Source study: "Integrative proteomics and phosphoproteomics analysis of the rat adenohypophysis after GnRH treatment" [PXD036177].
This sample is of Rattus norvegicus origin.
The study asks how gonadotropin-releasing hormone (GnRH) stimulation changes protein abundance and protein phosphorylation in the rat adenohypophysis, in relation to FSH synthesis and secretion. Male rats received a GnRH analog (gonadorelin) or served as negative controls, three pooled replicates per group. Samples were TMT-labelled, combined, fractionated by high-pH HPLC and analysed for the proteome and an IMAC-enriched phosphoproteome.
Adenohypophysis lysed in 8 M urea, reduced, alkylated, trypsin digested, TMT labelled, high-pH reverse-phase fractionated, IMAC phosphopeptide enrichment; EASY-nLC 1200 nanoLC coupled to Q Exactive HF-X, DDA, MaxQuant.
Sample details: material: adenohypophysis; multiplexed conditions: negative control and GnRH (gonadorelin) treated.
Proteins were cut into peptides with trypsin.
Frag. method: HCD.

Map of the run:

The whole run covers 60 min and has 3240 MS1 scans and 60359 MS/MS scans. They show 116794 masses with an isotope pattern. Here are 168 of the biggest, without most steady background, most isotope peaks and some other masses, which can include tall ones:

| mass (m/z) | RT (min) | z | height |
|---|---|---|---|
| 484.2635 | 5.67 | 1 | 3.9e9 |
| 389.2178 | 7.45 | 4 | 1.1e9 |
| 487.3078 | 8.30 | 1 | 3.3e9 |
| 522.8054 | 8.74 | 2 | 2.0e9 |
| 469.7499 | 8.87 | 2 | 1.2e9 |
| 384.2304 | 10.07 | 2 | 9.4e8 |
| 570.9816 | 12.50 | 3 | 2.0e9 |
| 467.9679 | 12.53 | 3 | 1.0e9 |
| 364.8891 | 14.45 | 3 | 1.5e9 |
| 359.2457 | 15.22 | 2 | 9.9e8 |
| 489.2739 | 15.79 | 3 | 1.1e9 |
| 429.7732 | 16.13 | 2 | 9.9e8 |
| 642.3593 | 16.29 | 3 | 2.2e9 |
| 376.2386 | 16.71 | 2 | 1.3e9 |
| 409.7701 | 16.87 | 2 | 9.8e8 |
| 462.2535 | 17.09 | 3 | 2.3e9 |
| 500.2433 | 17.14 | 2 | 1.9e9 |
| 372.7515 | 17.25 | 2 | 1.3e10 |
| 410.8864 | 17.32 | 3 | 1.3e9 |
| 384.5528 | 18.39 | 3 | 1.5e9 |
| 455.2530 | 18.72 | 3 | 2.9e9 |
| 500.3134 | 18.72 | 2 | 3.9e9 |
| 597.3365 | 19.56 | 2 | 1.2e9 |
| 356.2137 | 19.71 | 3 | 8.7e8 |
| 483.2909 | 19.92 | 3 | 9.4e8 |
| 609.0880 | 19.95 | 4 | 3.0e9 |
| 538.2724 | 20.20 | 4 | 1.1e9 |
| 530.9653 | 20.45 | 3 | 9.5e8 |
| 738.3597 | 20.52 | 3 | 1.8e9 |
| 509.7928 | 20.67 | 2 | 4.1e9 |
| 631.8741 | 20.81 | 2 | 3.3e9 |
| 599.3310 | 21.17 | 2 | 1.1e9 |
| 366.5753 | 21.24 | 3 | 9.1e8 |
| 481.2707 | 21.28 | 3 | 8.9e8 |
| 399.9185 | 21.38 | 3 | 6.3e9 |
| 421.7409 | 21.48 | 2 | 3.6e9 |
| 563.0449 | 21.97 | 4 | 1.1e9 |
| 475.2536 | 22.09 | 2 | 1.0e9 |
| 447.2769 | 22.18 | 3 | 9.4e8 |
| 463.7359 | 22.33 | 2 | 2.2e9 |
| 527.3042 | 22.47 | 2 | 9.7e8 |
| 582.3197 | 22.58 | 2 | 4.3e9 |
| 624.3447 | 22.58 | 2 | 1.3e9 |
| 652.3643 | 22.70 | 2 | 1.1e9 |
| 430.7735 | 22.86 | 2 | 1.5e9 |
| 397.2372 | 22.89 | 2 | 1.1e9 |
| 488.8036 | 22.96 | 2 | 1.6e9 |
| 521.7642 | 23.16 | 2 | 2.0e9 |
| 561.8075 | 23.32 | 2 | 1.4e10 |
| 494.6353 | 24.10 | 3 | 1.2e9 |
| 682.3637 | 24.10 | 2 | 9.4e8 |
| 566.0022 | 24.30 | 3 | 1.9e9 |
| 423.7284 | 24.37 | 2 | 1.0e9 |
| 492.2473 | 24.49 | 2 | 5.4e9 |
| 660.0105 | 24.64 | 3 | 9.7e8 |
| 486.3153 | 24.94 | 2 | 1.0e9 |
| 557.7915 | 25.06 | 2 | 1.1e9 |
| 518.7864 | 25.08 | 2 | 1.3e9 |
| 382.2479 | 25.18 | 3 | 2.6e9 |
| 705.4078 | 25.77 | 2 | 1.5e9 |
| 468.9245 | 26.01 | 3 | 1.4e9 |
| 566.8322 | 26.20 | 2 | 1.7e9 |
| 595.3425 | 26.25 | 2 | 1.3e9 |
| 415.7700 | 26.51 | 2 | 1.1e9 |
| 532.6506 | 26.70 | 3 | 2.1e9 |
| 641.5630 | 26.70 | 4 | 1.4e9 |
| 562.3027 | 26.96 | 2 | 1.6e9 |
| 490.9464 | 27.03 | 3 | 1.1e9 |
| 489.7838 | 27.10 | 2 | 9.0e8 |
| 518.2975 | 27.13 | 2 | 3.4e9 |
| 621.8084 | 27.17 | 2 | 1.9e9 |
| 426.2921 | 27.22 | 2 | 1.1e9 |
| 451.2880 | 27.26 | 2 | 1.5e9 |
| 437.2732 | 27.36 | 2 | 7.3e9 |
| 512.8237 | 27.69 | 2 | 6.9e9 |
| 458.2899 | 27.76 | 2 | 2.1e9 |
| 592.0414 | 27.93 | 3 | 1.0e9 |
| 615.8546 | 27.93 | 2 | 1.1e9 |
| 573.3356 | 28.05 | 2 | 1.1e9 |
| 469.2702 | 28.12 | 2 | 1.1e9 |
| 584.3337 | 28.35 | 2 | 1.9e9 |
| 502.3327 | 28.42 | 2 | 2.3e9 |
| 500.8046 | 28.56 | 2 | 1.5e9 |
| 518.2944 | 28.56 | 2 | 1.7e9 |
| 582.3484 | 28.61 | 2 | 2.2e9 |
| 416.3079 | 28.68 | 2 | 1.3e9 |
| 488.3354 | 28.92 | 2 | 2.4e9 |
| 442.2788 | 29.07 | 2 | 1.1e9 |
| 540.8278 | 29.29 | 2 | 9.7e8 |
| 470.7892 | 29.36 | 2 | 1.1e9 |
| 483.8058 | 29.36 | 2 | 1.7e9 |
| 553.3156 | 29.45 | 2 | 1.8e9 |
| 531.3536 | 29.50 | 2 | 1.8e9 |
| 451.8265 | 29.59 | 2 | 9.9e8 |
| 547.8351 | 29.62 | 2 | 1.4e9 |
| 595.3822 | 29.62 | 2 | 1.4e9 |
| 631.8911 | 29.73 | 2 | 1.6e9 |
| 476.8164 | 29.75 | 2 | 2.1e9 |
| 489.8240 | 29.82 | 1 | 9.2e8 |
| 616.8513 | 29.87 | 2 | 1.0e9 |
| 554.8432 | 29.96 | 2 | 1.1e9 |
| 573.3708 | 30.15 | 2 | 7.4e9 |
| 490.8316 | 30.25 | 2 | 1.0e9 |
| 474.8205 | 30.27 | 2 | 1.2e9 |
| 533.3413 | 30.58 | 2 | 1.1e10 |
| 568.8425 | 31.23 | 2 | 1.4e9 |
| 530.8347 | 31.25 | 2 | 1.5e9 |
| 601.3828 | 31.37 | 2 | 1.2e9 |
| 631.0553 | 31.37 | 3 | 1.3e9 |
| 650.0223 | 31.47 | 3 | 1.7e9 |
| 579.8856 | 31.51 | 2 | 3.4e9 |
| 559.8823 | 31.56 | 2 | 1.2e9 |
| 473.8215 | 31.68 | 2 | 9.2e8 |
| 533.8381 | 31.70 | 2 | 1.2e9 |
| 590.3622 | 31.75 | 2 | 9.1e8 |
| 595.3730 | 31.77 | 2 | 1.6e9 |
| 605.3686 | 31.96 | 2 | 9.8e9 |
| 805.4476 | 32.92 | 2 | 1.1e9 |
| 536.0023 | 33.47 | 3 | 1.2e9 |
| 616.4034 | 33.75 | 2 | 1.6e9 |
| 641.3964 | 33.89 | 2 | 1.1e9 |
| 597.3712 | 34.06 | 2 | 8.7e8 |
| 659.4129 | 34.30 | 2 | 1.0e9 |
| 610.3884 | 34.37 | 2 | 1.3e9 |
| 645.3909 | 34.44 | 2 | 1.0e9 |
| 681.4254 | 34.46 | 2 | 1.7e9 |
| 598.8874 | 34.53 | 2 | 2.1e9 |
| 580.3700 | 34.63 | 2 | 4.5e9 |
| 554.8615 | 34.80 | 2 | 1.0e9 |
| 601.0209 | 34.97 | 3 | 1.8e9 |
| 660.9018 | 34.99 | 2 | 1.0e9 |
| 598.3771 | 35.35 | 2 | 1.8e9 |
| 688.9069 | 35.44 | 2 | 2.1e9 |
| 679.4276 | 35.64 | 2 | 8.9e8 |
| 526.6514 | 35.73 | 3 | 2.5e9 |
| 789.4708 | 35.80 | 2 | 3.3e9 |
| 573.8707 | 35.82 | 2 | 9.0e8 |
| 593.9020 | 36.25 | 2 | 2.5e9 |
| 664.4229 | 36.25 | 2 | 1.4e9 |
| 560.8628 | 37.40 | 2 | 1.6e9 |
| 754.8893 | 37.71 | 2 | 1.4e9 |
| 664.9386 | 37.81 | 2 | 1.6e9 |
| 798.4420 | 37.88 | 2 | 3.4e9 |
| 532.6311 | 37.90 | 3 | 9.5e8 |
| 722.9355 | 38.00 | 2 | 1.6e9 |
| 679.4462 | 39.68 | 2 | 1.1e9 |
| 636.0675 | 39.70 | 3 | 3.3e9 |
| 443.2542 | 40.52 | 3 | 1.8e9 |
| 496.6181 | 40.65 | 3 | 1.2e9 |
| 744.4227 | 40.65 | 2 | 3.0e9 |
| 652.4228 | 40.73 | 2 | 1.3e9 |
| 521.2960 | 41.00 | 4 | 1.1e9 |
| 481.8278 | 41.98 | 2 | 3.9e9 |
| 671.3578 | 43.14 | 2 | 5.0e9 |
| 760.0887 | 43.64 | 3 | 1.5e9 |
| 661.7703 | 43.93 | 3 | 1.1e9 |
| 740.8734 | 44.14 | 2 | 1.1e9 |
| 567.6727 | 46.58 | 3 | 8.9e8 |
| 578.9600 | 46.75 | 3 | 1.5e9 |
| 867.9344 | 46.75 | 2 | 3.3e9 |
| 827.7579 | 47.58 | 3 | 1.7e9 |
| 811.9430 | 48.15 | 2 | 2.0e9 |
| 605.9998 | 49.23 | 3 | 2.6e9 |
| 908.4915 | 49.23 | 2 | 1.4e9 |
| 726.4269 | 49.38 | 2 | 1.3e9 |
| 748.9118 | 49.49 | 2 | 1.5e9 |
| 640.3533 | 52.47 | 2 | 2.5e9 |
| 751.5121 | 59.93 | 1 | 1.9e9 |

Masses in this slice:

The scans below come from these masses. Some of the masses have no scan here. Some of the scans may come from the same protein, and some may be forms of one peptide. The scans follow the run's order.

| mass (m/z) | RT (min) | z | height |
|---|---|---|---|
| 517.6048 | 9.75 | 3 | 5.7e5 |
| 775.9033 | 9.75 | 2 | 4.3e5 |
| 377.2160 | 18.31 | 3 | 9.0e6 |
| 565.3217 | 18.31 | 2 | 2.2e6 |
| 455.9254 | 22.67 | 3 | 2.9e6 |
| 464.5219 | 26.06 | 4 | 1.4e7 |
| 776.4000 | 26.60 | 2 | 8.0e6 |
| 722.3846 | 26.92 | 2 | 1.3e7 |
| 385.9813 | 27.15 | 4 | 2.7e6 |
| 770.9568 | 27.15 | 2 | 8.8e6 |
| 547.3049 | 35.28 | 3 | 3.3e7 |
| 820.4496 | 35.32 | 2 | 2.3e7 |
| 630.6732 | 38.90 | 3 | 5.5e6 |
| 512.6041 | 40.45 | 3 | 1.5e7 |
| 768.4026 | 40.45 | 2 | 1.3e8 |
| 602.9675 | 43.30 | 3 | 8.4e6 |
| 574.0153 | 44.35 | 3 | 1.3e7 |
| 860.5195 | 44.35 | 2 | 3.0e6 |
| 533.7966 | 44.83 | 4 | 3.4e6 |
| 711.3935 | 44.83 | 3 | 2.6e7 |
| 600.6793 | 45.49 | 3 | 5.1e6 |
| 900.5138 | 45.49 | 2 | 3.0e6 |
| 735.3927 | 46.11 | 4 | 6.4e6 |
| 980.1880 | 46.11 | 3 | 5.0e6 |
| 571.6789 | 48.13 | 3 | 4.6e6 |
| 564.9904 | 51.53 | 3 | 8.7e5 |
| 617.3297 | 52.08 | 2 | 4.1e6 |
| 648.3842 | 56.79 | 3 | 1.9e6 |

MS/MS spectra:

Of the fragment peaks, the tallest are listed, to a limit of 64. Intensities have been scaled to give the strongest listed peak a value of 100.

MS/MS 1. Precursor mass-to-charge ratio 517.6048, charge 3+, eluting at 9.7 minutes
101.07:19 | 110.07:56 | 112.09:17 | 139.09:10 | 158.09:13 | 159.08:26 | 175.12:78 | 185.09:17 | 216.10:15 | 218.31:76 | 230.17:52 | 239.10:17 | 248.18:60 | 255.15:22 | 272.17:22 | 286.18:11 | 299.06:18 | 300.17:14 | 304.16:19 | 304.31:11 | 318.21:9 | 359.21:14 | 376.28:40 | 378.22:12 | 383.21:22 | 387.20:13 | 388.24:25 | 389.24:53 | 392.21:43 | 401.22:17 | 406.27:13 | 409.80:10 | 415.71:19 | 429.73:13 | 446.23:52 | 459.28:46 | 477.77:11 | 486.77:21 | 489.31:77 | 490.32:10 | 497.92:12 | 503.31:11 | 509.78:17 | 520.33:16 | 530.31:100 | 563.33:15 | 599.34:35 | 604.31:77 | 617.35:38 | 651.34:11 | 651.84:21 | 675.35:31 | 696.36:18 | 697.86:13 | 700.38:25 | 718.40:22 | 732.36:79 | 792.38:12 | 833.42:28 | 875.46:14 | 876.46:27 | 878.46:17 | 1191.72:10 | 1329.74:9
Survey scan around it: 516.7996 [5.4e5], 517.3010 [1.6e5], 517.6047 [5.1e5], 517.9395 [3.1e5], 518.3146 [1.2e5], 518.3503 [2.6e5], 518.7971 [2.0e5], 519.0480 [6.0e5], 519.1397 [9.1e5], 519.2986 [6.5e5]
Putative IDs:
1) (tmt)-GTAASTTGASASSPR | very strong
From: Treacher Collins Franceschetti syndrome 1, homolog (Predicted), isoform CRA_a (Tcof1_predicted, A6IXE0)
Ion assignments:
530.31 b(4)
732.36 y(8)
175.12 y(1)
604.31 y(6)
446.23 y(4)
230.17 whole tag
459.28 b(3)
617.35 b(5)
599.34 b(5)-H2O
675.35 y(7)
833.42 y(9)
876.46 b(8)
159.08 AS internal
700.38 b(6)-H2O
388.24 b(2)
718.40 b(6)
272.17 y(2)
255.15 y(2)-NH3
185.09 SP internal
112.09 imm. R-NH3
216.10 GAS internal
359.21 y(3)
158.09 y(1)-NH3

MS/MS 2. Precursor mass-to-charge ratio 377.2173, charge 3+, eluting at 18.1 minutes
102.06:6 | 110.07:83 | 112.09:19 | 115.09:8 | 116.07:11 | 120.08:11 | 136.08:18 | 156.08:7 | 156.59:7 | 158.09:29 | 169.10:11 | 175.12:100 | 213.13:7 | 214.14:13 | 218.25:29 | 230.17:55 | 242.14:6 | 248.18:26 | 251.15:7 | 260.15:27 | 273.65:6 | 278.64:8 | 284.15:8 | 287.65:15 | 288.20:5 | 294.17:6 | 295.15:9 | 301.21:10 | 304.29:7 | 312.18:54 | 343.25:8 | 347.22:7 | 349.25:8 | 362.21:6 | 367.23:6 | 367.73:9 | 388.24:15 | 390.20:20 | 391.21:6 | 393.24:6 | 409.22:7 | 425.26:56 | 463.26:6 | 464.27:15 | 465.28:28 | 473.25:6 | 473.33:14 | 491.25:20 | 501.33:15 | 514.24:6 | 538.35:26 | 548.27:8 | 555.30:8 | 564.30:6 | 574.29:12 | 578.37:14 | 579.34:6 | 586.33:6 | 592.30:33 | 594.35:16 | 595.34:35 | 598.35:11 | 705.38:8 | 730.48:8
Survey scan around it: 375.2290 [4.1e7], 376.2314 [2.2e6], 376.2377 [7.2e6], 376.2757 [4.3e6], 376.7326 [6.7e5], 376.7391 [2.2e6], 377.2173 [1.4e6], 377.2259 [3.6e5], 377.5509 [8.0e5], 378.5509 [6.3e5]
Putative IDs:
1) (tmt)-C(cam)TTLLHR | very strong
From: Zinc finger protein 618 (Zfp618, A0ABK0LRP2)
Ion assignments:
175.12 y(1)
110.07 imm. H
425.26 y(3)
230.17 whole tag
312.18 y(2)
592.30 b(3)
158.09 y(1)-NH3
538.35 y(4)
390.20 b(1)
491.25 b(2)
112.09 imm. R-NH3
574.29 b(3)-H2O
295.15 y(2)-NH3
705.38 b(4)
251.15 LH internal
156.59 y(2)^2+
213.13 y(3)^2+
463.26 a(2)
564.30 a(3)
473.25 b(2)-H2O
294.17 y(2)-H2O
362.21 a(1)

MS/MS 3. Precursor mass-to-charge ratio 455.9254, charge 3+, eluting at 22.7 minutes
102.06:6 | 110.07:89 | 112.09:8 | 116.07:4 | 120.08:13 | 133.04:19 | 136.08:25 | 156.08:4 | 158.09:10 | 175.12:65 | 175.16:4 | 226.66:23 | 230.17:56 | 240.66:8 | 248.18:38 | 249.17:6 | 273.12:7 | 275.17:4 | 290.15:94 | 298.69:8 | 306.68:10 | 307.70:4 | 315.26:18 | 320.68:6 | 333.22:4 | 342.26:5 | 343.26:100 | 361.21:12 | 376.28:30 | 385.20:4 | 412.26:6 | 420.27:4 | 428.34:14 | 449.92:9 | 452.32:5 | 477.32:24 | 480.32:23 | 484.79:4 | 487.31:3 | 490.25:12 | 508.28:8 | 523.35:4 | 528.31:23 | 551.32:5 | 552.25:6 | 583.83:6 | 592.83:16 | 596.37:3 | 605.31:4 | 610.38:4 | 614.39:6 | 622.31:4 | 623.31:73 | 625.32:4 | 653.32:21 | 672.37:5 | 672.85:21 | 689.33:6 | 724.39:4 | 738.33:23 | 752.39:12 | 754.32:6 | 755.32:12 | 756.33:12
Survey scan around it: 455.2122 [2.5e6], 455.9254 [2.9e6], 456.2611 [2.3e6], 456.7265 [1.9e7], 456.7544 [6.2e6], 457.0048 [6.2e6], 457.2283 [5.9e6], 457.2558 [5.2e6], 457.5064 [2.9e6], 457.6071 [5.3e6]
Putative IDs:
1) (tmt)-MEYVHTK(tmt) | very strong
From: Casein kinase I isoform gamma-2 (Csnk1g2, Q62762)
Ion assignments:
110.07 imm. H
230.17 whole tag
376.28 y(1)
136.08 imm. Y
477.32 y(2)
653.32 b(3)
361.21 b(1)
490.25 b(2)
752.39 b(4)
449.92 prec-H2O^3+
298.69 y(3)-H2O^2+
102.06 imm. E
614.39 y(3)
625.32 a(3)
333.22 a(1)
307.70 y(3)^2+
724.39 a(4)

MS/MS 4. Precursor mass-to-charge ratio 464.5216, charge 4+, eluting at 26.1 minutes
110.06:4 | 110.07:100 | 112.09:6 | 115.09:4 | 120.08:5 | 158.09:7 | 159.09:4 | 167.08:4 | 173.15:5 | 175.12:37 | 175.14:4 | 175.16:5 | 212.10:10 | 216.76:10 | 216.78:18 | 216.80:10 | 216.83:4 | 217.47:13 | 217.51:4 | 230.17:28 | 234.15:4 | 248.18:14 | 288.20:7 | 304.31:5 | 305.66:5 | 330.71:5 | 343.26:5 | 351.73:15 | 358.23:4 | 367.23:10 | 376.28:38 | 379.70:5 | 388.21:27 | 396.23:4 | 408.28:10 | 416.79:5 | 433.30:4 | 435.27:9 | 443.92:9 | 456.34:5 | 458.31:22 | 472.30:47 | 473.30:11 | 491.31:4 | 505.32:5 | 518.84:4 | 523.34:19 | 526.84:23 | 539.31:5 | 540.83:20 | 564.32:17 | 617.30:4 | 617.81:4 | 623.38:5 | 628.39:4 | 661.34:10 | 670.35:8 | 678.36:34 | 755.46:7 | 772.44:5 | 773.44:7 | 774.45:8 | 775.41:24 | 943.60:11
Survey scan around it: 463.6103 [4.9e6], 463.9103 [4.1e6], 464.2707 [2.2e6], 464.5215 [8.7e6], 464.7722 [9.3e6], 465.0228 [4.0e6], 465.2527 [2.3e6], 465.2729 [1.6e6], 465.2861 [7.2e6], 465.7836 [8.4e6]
Putative IDs:
1) (tmt)-K(tmt)DLQHPNEFIR | very strong
From: Coatomer subunit beta (Copb1, P23514)
Ion assignments:
110.07 imm. H
472.30 b(4)^2+
175.12 y(1)
678.36 y(5)
230.17 whole tag
388.21 y(6)^2+
775.41 y(6)
540.83 b(5)^2+
564.32 y(4)
351.73 b(2)^2+
943.60 b(4)
408.28 b(3)^2+
212.10 PN internal
661.34 y(5)-NH3
435.27 y(3)
158.09 y(1)-NH3
288.20 y(2)
112.09 imm. R-NH3
379.70 y(6)-NH3^2+
120.08 imm. F

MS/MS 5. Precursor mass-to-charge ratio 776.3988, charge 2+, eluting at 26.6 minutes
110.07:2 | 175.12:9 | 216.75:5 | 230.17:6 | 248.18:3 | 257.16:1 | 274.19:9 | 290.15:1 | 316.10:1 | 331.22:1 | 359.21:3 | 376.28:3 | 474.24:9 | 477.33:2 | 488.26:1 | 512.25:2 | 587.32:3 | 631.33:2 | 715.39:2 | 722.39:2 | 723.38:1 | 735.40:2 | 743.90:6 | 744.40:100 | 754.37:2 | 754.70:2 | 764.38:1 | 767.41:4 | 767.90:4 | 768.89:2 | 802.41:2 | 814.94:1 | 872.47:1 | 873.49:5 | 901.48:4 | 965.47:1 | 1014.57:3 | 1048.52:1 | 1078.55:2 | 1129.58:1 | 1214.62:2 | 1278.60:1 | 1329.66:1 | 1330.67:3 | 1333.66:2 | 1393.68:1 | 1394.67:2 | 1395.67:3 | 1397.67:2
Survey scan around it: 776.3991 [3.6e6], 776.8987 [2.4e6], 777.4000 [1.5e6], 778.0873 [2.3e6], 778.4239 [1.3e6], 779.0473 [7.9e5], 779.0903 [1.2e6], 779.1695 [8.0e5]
Putative IDs:
1) (tmt)-EDIQSVM(ox)TEVR | very strong
From: Coatomer subunit beta (Copb1, P23514)
Ion assignments:
744.40 prec-CH4SO^2+
474.24 b(2)
274.19 y(2)
175.12 y(1)
230.17 whole tag
873.49 a(6)
901.48 b(6)
767.90 prec-NH3^2+
587.32 b(3)
359.21 b(1)
715.39 b(4)
802.41 b(5)
1078.55 y(9)
1129.58 y(10)-CH4SO
257.16 y(2)-NH3
331.22 a(1)
965.47 y(8)
1278.60 b(9)
1048.52 b(7)

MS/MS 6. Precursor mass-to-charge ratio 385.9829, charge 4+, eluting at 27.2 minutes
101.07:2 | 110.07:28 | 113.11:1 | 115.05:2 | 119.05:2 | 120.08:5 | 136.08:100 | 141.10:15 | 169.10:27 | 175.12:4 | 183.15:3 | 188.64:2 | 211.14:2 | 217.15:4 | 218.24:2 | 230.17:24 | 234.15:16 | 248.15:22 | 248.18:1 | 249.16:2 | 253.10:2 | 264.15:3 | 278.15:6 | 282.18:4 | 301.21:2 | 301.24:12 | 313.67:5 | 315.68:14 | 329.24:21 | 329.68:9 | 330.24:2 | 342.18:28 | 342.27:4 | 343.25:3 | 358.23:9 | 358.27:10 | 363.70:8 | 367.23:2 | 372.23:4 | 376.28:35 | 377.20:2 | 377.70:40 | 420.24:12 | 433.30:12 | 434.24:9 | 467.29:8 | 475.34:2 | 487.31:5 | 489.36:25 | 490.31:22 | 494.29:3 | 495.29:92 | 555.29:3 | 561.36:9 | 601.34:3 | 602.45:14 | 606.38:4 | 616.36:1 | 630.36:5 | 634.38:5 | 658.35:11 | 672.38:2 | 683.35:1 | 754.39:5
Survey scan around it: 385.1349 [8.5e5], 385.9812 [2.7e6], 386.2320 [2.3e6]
Putative IDs:
1) (tmt)-MGHAGAIIAGGK(tmt) | very strong
From: Succinate--CoA ligase [ADP/GDP-forming] subunit alpha, mitochondrial (Suclg1, P13086)
Ion assignments:
377.70 b(6)^2+
376.28 y(1)
342.18 b(5)^2+
110.07 imm. H
230.17 whole tag
433.30 y(2)
358.27 y(1)-H2O
434.24 b(7)^2+
561.36 y(4)
278.15 b(3)^2+
313.67 b(4)^2+
754.39 b(6)
217.15 y(2)^2+
555.29 b(3)
188.64 y(1)^2+
683.35 b(5)

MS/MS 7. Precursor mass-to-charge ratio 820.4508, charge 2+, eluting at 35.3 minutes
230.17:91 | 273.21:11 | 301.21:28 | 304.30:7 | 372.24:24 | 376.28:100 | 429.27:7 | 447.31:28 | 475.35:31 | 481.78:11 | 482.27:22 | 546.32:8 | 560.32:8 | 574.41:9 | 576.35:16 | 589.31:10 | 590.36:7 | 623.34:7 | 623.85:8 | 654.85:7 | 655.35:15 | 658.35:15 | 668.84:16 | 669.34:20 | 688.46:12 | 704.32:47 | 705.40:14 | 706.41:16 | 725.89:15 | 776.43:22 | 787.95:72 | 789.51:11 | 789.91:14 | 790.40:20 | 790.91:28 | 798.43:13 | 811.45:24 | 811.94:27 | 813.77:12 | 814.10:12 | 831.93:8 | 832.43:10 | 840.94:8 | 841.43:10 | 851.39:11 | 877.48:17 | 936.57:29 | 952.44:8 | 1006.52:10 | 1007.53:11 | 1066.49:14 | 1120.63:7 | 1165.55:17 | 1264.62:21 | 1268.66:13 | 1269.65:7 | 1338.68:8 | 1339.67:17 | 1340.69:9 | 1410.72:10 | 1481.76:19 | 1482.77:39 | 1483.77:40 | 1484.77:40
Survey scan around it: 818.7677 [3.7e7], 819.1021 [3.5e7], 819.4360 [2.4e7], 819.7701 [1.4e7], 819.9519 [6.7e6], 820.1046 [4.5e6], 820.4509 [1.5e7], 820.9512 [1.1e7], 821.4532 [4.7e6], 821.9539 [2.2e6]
Putative IDs:
1) (tmt)-AAGC(cam)DFTNVVK(tmt) | very strong
From: 2-iminobutanoate/2-iminopropanoate deaminase (Rida, P52759)
Ion assignments:
376.28 y(1)
230.17 whole tag
704.32 b(5)
475.35 y(2)
936.57 y(6)
301.21 b(1)
811.94 prec-NH3^2+
372.24 b(2)
811.45 prec-H2O^2+
1264.62 b(10)
1165.55 b(9)
1066.49 b(8)
1268.66 y(9)
851.39 b(6)
273.21 a(1)
574.41 y(3)
952.44 b(7)
429.27 b(3)

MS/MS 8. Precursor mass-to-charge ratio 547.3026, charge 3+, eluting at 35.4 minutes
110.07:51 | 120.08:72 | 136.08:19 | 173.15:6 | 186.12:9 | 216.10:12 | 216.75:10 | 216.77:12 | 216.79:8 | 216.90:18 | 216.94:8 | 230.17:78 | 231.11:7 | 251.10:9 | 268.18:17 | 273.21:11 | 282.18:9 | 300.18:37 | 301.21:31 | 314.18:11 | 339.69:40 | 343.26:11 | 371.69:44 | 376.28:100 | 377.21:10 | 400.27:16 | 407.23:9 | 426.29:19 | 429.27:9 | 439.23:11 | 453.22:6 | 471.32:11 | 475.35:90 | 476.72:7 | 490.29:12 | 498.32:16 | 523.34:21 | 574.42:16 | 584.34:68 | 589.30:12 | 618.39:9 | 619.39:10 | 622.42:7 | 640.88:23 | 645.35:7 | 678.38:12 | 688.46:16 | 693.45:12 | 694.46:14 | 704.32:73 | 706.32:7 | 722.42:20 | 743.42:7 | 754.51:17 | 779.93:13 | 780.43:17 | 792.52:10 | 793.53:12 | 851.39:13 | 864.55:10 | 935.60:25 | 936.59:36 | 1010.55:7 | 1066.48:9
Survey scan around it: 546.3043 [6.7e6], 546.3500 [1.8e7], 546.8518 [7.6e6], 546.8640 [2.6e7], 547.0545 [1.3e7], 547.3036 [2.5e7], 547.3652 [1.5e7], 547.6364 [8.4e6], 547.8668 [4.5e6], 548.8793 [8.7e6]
The same neutral mass as scan 7, at another charge and at about the same time. The peaks in common include that scan's b(1), b(3), b(5), b(6), b(8), y(1), y(2) and y(3).
Putative IDs:
1) (tmt)-AAGC(cam)DFTNVVK(tmt) | very strong
From: 2-iminobutanoate/2-iminopropanoate deaminase (Rida, P52759)
Ion assignments:
376.28 y(1)
475.35 y(2)
230.17 whole tag
704.32 b(5)
120.08 imm. F
301.21 b(1)
688.46 y(4)
574.42 y(3)
851.39 b(6)
589.30 b(4)
273.21 a(1)
1066.48 b(8)
429.27 b(3)

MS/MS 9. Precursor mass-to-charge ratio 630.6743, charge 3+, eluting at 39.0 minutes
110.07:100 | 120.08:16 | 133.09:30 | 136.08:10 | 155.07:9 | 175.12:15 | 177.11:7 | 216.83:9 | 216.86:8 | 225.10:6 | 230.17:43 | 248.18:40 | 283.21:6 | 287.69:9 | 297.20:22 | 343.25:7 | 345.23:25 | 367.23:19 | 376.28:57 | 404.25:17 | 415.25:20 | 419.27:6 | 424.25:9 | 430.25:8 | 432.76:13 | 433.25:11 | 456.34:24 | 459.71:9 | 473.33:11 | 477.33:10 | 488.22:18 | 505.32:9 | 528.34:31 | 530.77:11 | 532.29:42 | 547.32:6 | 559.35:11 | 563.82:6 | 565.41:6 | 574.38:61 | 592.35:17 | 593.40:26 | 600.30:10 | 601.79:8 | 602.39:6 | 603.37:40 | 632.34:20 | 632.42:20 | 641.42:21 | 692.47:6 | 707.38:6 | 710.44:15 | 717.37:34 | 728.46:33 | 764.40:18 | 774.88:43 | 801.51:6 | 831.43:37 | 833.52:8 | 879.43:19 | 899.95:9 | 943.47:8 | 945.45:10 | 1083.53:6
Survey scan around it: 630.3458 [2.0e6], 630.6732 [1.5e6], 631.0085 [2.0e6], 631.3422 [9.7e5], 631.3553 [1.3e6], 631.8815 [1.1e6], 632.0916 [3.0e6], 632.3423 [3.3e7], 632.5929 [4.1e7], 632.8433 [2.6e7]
Putative IDs:
1) (tmt)-HPC(cam)FM(ox)GIN(deam)IPTK(tmt) | weak
2) (tmt)-HPC(cam)FM(ox)GINIPTK(tmt) selected as M+1 | weak
The 1 Da shift has two readings: isotope or deamidation.
From: Amidophosphoribosyltransferase (Ppat, P35433)
Ion assignments under the best match:
110.07 imm. H
574.38 y(3)
376.28 y(1)
230.17 whole tag
367.23 b(1)
488.22 b(6)^2+
120.08 imm. F
477.33 y(2)
287.69 y(3)^2+
459.71 b(5)^2+

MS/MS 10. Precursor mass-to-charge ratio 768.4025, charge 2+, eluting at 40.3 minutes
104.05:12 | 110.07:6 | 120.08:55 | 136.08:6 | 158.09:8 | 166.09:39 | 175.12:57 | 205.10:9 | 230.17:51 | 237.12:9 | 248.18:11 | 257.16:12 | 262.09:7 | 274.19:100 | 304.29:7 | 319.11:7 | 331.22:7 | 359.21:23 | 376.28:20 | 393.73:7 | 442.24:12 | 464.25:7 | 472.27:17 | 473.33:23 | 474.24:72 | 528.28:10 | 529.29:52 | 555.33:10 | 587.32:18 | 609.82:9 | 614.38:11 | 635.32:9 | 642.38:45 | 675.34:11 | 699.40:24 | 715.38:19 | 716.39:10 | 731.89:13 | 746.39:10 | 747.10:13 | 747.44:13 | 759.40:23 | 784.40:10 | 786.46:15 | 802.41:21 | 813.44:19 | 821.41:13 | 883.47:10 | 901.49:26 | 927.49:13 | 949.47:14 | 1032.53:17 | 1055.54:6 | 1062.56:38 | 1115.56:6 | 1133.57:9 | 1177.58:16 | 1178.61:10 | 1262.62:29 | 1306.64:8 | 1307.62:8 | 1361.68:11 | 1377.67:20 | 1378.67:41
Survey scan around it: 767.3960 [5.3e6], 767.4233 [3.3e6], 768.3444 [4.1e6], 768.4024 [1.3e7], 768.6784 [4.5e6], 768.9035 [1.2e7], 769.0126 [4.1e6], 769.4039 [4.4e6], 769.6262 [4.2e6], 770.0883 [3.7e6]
Against scan 5, this peptide measures about 15.99 Da lighter. Shared peaks include scan 5's b(1), b(2), b(3), b(4), b(5), b(6), y(1) and y(2). Moved by the same mass: scan 5's b(7) to 1032.53, b(9) to 1262.62, y(8) to 949.47, y(9) to 1062.56.
Putative IDs:
1) (tmt)-EDIQSVMTEVR | very strong
From: Coatomer subunit beta (Copb1, P23514)
Ion assignments:
274.19 y(2)
474.24 b(2)
175.12 y(1)
230.17 whole tag
1062.56 y(9)
1262.62 b(9)
901.49 b(6)
759.40 prec-H2O^2+
359.21 b(1)
802.41 b(5)
715.38 b(4)
587.32 b(3)
1032.53 b(7)
1177.58 y(10)
949.47 y(8)
821.41 y(7)
104.05 imm. M
257.16 y(2)-NH3
1361.68 b(10)
883.47 b(6)-H2O
784.40 b(5)-H2O
1133.57 b(8)
635.32 y(5)
158.09 y(1)-NH3
331.22 a(1)
1115.56 b(8)-H2O

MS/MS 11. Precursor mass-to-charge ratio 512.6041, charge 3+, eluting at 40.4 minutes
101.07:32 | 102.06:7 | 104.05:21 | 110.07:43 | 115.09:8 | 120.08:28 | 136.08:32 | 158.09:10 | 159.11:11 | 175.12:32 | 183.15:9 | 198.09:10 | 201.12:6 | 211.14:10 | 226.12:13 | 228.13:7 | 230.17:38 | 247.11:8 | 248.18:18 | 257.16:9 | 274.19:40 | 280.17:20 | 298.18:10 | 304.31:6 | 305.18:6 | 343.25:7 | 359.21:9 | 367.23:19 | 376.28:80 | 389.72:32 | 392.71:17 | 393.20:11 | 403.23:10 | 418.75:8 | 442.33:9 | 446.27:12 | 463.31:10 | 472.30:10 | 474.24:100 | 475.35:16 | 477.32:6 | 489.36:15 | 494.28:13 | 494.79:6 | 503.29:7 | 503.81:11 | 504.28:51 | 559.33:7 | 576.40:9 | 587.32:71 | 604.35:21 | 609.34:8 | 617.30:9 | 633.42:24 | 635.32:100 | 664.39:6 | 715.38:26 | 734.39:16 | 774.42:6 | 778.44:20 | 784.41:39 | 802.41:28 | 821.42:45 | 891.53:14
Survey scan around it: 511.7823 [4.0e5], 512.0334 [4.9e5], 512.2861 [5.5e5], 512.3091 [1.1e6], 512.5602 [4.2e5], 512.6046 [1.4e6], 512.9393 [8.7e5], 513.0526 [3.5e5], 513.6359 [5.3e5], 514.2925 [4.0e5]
The same neutral mass as scan 10, in a different charge state and at about the same time. Recurring here: that scan's b(2), b(3), b(4), b(5), y(1), y(2), y(5) and y(7).
Putative IDs:
1) (tmt)-EDIQSVMTEVR | very strong
From: Coatomer subunit beta (Copb1, P23514)
Ion assignments:
635.32 y(5)
474.24 b(2)
587.32 b(3)
504.28 y(4)
821.42 y(7)
274.19 y(2)
784.41 b(5)-H2O
230.17 whole tag
175.12 y(1)
101.07 imm. Q
802.41 b(5)
715.38 b(4)
104.05 imm. M
734.39 y(6)
393.20 y(10)^3+
403.23 y(3)
158.09 y(1)-NH3
257.16 y(2)-NH3
617.30 y(5)-H2O
359.21 b(1)
102.06 imm. E
559.33 a(3)
774.42 a(5)
Apparently also in the isolation window: (tmt)-HPSLNIPLSPQGTVK(tmt), charge 4, m/z 512.31; its peaks: y(1) 376.28, y(2) 475.35, y(3) 576.40, y(4) 633.42, b(5) 778.44, b(6) 891.53

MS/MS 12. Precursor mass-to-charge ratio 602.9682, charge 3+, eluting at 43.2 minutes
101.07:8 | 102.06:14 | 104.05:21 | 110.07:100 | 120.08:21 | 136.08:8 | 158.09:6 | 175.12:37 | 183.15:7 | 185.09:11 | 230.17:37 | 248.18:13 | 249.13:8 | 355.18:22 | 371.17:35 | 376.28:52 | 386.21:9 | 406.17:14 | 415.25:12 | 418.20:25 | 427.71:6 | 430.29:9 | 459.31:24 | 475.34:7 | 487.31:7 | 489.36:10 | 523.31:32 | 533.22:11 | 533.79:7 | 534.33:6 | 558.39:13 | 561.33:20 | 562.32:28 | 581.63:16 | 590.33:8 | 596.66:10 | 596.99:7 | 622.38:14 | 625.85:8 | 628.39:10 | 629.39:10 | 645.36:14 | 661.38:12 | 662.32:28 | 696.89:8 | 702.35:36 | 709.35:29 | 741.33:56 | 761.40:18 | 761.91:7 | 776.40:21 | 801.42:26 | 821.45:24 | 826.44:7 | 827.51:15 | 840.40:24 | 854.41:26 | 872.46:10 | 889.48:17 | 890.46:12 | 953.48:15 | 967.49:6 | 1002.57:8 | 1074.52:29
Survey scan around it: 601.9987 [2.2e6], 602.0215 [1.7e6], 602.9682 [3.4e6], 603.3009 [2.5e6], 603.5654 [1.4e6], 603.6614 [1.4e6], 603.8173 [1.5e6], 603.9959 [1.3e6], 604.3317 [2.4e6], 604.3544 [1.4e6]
Putative IDs:
1) (tmt)-NAFM(ox)MLIHADQDR | very strong
From: Coatomer subunit beta (Copb1, P23514)
Ion assignments:
110.07 imm. H
741.33 y(6)
175.12 y(1)
230.17 whole tag
371.17 y(6)^2+
709.35 b(4)
562.32 b(3)
854.41 y(7)
418.20 y(3)
840.40 b(5)
104.05 imm. M
776.40 b(5)-CH4SO
120.08 imm. F
889.48 b(6)-CH4SO
581.63 prec-CH4SO^3+
953.48 b(6)
645.36 b(4)-CH4SO
415.25 b(2)
1002.57 b(7)-CH4SO
101.07 imm. Q
967.49 y(8)
158.09 y(1)-NH3
534.33 a(3)
427.71 y(7)^2+
Apparently also in the isolation window: (tmt)-VEEDVASDLVM(ox)K(tmt), charge 3, m/z 603.66; its peaks: y(1) 376.28, y(2) 523.31, y(3) 622.38, b(4) 702.35, b(5) 801.42, b(6) 872.46, b(8) 1074.52

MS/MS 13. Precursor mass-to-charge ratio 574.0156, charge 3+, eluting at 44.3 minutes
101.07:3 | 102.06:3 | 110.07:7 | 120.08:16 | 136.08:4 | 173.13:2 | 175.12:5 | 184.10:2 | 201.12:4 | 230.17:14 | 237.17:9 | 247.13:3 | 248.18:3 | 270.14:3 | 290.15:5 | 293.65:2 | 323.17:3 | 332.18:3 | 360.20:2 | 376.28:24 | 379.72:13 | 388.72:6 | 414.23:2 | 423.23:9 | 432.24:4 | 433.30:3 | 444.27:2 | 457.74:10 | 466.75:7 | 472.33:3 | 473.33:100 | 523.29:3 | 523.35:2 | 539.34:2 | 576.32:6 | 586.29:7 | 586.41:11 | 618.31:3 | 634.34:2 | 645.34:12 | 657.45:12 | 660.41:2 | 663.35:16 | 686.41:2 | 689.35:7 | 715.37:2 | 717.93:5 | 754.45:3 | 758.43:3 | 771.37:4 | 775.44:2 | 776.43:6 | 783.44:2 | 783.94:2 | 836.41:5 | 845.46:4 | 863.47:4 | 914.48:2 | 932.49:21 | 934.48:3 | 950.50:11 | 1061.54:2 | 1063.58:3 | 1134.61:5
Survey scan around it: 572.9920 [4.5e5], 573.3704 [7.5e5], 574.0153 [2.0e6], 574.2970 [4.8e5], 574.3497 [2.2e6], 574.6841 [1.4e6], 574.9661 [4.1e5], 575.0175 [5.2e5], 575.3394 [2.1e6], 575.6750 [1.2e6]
Putative IDs:
1) (tmt)-TSSASLSSLALPK(tmt) | very strong
From: Treacher Collins Franceschetti syndrome 1, homolog (Predicted), isoform CRA_a (Tcof1_predicted, A6IXE0)
Ion assignments:
473.33 y(2)
376.28 y(1)
932.49 b(8)-H2O
663.35 b(5)
230.17 whole tag
645.34 b(5)-H2O
657.45 y(4)
950.50 b(8)
586.41 y(3)
237.17 y(2)^2+
776.43 b(6)
576.32 b(4)
1134.61 b(10)
845.46 b(7)-H2O
863.47 b(7)
201.12 SL internal
758.43 b(6)-H2O
1063.58 b(9)
686.41 y(12)-H2O^2+
173.13 SL-CO internal

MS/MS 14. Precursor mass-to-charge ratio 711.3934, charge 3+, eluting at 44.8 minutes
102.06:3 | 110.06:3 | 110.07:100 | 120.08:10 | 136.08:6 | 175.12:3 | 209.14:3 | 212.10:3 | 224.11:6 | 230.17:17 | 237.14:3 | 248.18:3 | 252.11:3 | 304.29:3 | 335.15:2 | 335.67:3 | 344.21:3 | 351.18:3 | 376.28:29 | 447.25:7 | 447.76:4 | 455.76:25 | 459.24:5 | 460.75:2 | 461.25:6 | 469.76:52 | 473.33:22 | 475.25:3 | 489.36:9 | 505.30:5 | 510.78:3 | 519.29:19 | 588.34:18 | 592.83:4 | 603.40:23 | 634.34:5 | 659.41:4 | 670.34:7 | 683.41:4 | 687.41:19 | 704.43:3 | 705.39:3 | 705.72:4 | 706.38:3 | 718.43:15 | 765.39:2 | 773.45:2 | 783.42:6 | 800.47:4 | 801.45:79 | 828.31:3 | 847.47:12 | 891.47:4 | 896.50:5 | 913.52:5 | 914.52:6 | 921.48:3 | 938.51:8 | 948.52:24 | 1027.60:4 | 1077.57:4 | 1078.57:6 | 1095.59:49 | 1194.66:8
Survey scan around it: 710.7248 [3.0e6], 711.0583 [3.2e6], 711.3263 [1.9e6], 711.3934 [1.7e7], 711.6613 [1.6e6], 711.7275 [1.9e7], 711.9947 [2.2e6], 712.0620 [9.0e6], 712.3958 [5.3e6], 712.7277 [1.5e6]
Putative IDs:
1) (tmt)-GMGLVNHVFTEDNLK(tmt) | very strong
From: Amidophosphoribosyltransferase (Ppat, P35433)
Ion assignments:
110.07 imm. H
801.45 b(6)
469.76 b(7)^2+
1095.59 y(7)
376.28 y(1)
948.52 y(6)
603.40 y(3)
519.29 b(8)^2+
687.41 b(5)
588.34 b(4)
230.17 whole tag
718.43 y(4)
847.47 y(5)
120.08 imm. F
489.36 y(2)
1194.66 y(8)
938.51 b(7)
461.25 b(7)-NH3^2+
224.11 NH-CO internal
1078.57 y(7)-NH3
634.34 b(10)-H2O^2+
592.83 b(9)^2+
705.72 prec-NH3^3+
659.41 a(5)
1077.57 y(7)-H2O
510.78 b(8)-NH3^2+
102.06 imm. E
252.11 NH internal
921.48 b(7)-NH3
705.39 prec-H2O^3+
209.14 HV-CO internal
351.18 VNH internal
475.25 b(3)
237.14 HV internal
765.39 b(12)^2+
460.75 b(7)-H2O^2+

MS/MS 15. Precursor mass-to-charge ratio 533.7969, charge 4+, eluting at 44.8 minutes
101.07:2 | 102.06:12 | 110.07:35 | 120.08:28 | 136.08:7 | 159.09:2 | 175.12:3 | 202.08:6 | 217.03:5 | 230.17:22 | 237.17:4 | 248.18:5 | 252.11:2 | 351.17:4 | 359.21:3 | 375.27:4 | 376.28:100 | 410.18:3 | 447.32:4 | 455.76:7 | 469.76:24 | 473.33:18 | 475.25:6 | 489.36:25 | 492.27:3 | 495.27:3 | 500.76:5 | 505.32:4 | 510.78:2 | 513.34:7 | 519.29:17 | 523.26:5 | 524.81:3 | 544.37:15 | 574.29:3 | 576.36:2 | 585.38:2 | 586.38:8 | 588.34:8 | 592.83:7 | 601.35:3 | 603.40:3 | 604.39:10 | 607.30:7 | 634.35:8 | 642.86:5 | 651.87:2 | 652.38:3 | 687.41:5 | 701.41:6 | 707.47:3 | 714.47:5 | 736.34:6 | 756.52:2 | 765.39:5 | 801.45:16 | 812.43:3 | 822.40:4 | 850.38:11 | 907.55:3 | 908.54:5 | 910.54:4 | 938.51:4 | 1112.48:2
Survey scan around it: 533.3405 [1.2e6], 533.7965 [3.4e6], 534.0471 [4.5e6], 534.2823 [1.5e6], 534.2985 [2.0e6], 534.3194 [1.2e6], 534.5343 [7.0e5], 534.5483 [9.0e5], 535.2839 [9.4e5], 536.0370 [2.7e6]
Same neutral mass as scan 14, in a different charge state and at about the same time. The peaks in common include that scan's b(7), b(7)^2+, b(8)^2+, b(9)^2+, b(12)^2+, y(1), y(2) and y(3).
Putative IDs:
1) (tmt)-GMGLVNHVFTEDNLK(tmt) | very strong
From: Amidophosphoribosyltransferase (Ppat, P35433)
Ion assignments:
376.28 y(1)
110.07 imm. H
120.08 imm. F
489.36 y(2)
469.76 b(7)^2+
230.17 whole tag
519.29 b(8)^2+
801.45 b(6)
102.06 imm. E
634.35 b(10)-H2O^2+
588.34 b(4)
586.38 y(3)-NH3
592.83 b(9)^2+
475.25 b(3)
701.41 y(4)-NH3
765.39 b(12)^2+
687.41 b(5)
938.51 b(7)
603.40 y(3)
510.78 b(8)-NH3^2+
252.11 NH internal

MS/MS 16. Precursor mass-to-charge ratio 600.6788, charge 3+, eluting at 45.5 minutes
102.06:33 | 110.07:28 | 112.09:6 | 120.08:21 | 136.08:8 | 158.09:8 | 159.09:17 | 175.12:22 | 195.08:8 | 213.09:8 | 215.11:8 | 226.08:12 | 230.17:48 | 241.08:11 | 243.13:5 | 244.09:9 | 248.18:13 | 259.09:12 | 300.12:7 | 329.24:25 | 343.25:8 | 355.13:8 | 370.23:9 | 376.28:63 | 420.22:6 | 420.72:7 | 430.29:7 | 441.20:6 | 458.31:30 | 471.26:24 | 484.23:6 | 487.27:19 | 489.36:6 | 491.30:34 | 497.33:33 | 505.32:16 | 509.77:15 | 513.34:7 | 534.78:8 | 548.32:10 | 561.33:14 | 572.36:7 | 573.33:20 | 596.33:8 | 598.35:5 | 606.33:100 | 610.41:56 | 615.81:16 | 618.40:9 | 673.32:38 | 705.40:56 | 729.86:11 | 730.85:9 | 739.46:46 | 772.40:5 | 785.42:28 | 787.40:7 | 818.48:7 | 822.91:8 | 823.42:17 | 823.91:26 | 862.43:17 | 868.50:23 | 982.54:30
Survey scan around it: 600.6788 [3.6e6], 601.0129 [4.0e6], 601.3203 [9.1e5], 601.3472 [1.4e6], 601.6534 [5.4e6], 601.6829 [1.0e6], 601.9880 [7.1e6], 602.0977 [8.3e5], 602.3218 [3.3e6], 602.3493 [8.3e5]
Putative IDs:
1) (tmt)-VPAIEENLVDDK(tmt) | very strong
From: CREB-regulated transcription coactivator 2 (Crtc2, Q3LRZ1)
Ion assignments:
606.33 y(3)
376.28 y(1)
610.41 b(4)
705.40 y(4)
230.17 whole tag
739.46 b(5)
491.30 y(2)
102.06 imm. E
497.33 b(3)
982.54 b(7)
329.24 b(1)
868.50 b(6)
818.48 y(5)
Apparently also in the isolation window: (tmt)-LSMWDRPDDLIGR, charge 3, m/z 601.65; its peaks: y(1) 175.12, b(2) 430.29, y(4) 458.31, b(3) 561.33, y(5) 573.33, y(7) 785.42, b(5) 862.43

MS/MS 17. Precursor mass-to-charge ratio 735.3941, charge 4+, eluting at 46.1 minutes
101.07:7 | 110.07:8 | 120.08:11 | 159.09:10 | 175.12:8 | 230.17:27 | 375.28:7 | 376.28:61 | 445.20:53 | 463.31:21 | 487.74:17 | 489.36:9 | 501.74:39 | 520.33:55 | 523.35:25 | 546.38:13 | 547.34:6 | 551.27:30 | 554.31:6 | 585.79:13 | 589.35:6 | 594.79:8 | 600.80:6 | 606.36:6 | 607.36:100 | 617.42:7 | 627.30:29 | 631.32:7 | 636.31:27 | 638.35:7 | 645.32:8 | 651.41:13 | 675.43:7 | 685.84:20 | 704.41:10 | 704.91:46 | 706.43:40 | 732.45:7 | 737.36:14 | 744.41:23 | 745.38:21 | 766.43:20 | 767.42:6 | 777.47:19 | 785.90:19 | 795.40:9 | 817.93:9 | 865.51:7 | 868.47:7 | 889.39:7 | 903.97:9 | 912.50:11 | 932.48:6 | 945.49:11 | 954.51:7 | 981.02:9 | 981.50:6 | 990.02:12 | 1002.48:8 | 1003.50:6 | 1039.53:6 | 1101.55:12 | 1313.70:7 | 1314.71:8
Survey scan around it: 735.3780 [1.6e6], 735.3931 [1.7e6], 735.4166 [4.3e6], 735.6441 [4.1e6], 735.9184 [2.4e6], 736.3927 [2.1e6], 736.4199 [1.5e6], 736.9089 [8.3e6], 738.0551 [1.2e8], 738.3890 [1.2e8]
Putative IDs:
1) (tmt)-YEHDDIVSTVTVLSSGTQAVSGSK(tmt) | very strong
From: Methylosome protein WDR77 (Wdr77, Q4QR85)
Ion assignments:
607.36 y(4)
376.28 y(1)
520.33 y(3)
445.20 b(5)^2+
706.43 y(5)
501.74 b(6)^2+
551.27 b(7)^2+
230.17 whole tag
636.31 b(9)-H2O^2+
463.31 y(2)
745.38 b(11)^2+
685.84 b(10)-H2O^2+
777.47 y(6)
785.90 b(12)-H2O^2+
585.79 b(8)-H2O^2+
1101.55 b(7)
1002.48 b(6)
645.32 b(9)^2+
594.79 b(8)^2+
110.07 imm. H
889.39 b(5)
101.07 imm. Q
767.42 y(14)-NH3^2+

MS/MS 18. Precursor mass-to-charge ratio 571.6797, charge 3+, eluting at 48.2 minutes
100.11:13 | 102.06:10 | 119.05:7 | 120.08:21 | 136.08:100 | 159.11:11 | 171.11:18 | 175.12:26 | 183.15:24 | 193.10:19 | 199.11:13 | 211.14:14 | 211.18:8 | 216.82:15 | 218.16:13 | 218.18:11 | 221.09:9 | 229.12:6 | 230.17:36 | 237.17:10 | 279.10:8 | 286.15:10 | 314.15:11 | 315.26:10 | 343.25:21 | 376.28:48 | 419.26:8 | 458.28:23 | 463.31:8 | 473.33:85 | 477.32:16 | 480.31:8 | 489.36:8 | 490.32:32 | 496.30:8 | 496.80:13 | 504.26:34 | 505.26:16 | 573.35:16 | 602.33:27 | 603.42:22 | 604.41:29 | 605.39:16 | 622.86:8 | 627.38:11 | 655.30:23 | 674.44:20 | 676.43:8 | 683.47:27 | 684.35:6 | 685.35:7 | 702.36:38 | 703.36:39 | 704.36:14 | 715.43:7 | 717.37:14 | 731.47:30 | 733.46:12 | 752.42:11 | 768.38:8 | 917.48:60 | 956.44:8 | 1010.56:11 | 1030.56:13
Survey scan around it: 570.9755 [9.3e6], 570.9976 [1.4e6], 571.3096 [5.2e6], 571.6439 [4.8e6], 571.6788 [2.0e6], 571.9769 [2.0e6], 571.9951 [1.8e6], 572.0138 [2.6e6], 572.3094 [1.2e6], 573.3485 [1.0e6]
Putative IDs:
1) (tmt)-SLGDISDIPLPK(tmt) | very strong
From: Unk like zinc finger (Unkl, D4A3S7)
Ion assignments:
473.33 y(2)
917.48 b(7)
376.28 y(1)
230.17 whole tag
602.33 b(4)
683.47 y(4)
1030.56 b(8)
237.17 y(2)^2+

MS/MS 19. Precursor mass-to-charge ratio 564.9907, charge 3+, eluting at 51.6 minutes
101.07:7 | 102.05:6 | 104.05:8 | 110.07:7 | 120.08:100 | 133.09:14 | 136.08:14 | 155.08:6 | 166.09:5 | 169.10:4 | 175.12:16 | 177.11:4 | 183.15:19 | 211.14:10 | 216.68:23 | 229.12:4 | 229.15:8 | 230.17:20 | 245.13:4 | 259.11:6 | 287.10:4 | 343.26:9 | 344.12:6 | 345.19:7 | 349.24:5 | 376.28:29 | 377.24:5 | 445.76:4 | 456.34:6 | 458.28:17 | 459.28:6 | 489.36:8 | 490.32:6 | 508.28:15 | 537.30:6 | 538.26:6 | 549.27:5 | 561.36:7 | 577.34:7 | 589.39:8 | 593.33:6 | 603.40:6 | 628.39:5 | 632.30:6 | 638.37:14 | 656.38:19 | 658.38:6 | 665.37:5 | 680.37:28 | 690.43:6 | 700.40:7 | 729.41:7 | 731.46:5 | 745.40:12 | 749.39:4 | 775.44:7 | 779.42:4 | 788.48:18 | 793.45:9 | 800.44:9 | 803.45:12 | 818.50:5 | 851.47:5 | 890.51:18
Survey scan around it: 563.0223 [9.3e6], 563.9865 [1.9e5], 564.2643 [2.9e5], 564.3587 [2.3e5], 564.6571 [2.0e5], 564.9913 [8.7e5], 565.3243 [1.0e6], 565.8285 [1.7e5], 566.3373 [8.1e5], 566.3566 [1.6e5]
Putative IDs:
1) (tmt)-DIPTFPLSSAFIR | very strong
From: Choline transporter-like protein 4 (Slc44a4, Q6MG71)
Ion assignments:
120.08 imm. F
680.37 y(6)
230.17 whole tag
656.38 b(4)
890.51 y(8)
458.28 b(2)
175.12 y(1)
638.37 b(4)-H2O
803.45 b(5)
793.45 y(7)
775.44 y(7)-H2O
345.19 b(1)
445.76 y(8)^2+

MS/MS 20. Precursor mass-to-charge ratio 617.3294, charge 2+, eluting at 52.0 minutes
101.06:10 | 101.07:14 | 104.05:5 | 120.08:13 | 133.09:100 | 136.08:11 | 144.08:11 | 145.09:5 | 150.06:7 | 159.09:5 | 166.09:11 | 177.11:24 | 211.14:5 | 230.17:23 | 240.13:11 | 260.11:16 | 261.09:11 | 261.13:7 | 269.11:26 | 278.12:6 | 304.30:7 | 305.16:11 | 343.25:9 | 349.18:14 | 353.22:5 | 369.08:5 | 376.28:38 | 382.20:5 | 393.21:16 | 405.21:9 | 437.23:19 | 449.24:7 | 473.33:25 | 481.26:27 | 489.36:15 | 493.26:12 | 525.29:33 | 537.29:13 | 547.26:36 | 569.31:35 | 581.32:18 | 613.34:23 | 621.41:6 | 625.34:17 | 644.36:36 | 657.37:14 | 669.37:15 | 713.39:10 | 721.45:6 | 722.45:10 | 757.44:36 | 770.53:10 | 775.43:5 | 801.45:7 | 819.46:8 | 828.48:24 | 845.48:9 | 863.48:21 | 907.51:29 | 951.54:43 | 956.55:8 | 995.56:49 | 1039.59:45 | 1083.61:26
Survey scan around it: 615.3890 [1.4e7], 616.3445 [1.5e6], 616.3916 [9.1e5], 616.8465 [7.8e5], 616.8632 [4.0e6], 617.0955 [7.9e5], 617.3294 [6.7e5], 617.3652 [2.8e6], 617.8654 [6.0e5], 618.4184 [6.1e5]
Putative IDs:
1) (tmt)-IWDLAQQM | strong
From: Methylosome protein WDR77 (Wdr77, Q4QR85)
Ion assignments:
757.44 b(4)
644.36 b(3)
828.48 b(5)
230.17 whole tag
260.11 y(2)-H2O
101.07 imm. Q
261.09 y(2)-NH3
343.25 b(1)
956.55 b(6)
150.06 y(1)
278.12 y(2)
104.05 imm. M
159.09 imm. W

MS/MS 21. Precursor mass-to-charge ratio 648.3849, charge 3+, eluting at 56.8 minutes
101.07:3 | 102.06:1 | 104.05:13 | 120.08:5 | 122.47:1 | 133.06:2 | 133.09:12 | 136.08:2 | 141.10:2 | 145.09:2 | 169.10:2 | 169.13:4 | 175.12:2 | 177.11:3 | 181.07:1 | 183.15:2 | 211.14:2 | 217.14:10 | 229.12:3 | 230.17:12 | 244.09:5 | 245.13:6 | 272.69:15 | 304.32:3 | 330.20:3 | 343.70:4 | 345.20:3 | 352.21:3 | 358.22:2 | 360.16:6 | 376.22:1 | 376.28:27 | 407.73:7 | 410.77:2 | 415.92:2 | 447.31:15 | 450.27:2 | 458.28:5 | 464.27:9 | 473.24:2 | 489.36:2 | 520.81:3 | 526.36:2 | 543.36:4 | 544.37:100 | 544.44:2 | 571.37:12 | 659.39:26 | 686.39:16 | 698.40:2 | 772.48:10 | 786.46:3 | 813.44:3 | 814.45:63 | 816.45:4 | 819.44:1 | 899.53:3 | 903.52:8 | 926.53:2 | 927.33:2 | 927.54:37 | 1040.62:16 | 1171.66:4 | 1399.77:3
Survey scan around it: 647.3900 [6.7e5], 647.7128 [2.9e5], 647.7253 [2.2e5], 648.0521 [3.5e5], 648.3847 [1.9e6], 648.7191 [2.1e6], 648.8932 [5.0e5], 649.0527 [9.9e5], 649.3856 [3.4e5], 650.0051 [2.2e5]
Putative IDs:
1) (tmt)-DLLDQILMLDPAK(tmt) | very strong
From: Serine/threonine-protein kinase PRP4 homolog (Prp4k, Q5RKH1)
Ion assignments:
544.37 y(3)
814.45 b(5)
927.54 b(6)
376.28 y(1)
659.39 y(4)
686.39 b(4)
1040.62 b(7)
447.31 y(2)
272.69 y(3)^2+
104.05 imm. M
571.37 b(3)
230.17 whole tag
772.48 y(5)
217.14 LM-CO internal
903.52 y(6)
360.16 MLD internal
245.13 LM internal
244.09 DQ internal
458.28 b(2)
1171.66 b(8)
229.12 LD internal
786.46 a(5)
345.20 b(1)
330.20 y(4)^2+
101.07 imm. Q
1399.77 b(10)
141.10 PA-CO internal
473.24 LMLD internal
358.22 ILM internal
169.10 PA internal

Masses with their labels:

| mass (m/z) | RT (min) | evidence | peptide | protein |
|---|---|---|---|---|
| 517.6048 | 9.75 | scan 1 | (tmt)-GTAASTTGASASSPR | Treacher Collins Franceschetti syndrome 1, homolog (Predicted), isoform CRA_a (A6IXE0) |
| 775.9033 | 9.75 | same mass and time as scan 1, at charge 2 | (tmt)-GTAASTTGASASSPR | Treacher Collins Franceschetti syndrome 1, homolog (Predicted), isoform CRA_a (A6IXE0) |
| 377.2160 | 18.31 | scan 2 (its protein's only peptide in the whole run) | (tmt)-C(cam)TTLLHR | Zfp618 (rests on one peptide) |
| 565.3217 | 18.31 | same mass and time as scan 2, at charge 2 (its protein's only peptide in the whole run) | (tmt)-C(cam)TTLLHR | Zfp618 (rests on one peptide) |
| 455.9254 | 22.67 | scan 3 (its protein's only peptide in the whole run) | (tmt)-MEYVHTK(tmt) | Csnk1g2 (rests on one peptide) |
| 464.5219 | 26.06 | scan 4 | (tmt)-K(tmt)DLQHPNEFIR | Copb1 |
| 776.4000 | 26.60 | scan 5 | (tmt)-EDIQSVM(ox)TEVR | Copb1 |
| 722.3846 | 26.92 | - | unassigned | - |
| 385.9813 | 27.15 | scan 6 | (tmt)-MGHAGAIIAGGK(tmt) | Suclg1 |
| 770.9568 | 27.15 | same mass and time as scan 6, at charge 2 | (tmt)-MGHAGAIIAGGK(tmt) | Suclg1 |
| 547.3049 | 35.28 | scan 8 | (tmt)-AAGC(cam)DFTNVVK(tmt) | Rida |
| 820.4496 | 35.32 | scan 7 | (tmt)-AAGC(cam)DFTNVVK(tmt) | Rida |
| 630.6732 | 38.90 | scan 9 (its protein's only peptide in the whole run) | (tmt)-HPC(cam)FM(ox)GIN(deam)IPTK(tmt) (uncertain) | Ppat (rests on one peptide) |
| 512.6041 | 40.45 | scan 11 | (tmt)-EDIQSVMTEVR | Copb1 |
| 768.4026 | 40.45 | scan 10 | (tmt)-EDIQSVMTEVR | Copb1 |
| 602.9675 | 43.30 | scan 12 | (tmt)-NAFM(ox)MLIHADQDR | Copb1 |
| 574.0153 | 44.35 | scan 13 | (tmt)-TSSASLSSLALPK(tmt) | Treacher Collins Franceschetti syndrome 1, homolog (Predicted), isoform CRA_a (A6IXE0) |
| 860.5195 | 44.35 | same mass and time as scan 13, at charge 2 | (tmt)-TSSASLSSLALPK(tmt) | Treacher Collins Franceschetti syndrome 1, homolog (Predicted), isoform CRA_a (A6IXE0) |
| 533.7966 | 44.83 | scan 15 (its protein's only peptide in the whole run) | (tmt)-GMGLVNHVFTEDNLK(tmt) | Ppat (rests on one peptide) |
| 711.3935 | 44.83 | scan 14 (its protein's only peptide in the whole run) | (tmt)-GMGLVNHVFTEDNLK(tmt) | Ppat (rests on one peptide) |
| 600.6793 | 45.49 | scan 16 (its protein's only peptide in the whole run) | (tmt)-VPAIEENLVDDK(tmt) | Crtc2 (rests on one peptide) |
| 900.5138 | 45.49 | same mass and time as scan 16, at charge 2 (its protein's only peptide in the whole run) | (tmt)-VPAIEENLVDDK(tmt) | Crtc2 (rests on one peptide) |
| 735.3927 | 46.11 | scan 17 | (tmt)-YEHDDIVSTVTVLSSGTQAVSGSK(tmt) | Wdr77 |
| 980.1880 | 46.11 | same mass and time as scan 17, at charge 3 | (tmt)-YEHDDIVSTVTVLSSGTQAVSGSK(tmt) | Wdr77 |
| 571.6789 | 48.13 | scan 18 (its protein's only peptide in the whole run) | (tmt)-SLGDISDIPLPK(tmt) | Unkl (rests on one peptide) |
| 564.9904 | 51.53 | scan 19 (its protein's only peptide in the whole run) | (tmt)-DIPTFPLSSAFIR | Slc44a4 (rests on one peptide) |
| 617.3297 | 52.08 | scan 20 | (tmt)-IWDLAQQM | Wdr77 |
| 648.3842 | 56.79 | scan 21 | (tmt)-DLLDQILMLDPAK(tmt) | Prp4k |

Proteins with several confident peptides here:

- Scans 1 and 13: 2 peptides of Treacher Collins Franceschetti syndrome 1, homolog (Predicted), isoform CRA_a (Tcof1_predicted, A6IXE0). These scans cover residues 556-570 and 576-588 of its 1395 residues.
- Scans 4, 5, 10, 11 and 12: 3 peptides of Coatomer subunit beta (Copb1, P23514). These scans cover residues 107-117, 192-204 and 470-480 of its 953 residues.
- Scans 9, 14 and 15: 2 peptides of Amidophosphoribosyltransferase (Ppat, P35433). These scans cover residues 66-80 and 424-435 of its 517 residues.
- Scans 17 and 20: 2 peptides of Methylosome protein WDR77 (Wdr77, Q4QR85). These scans cover residues 122-145 and 151-158 of its 342 residues.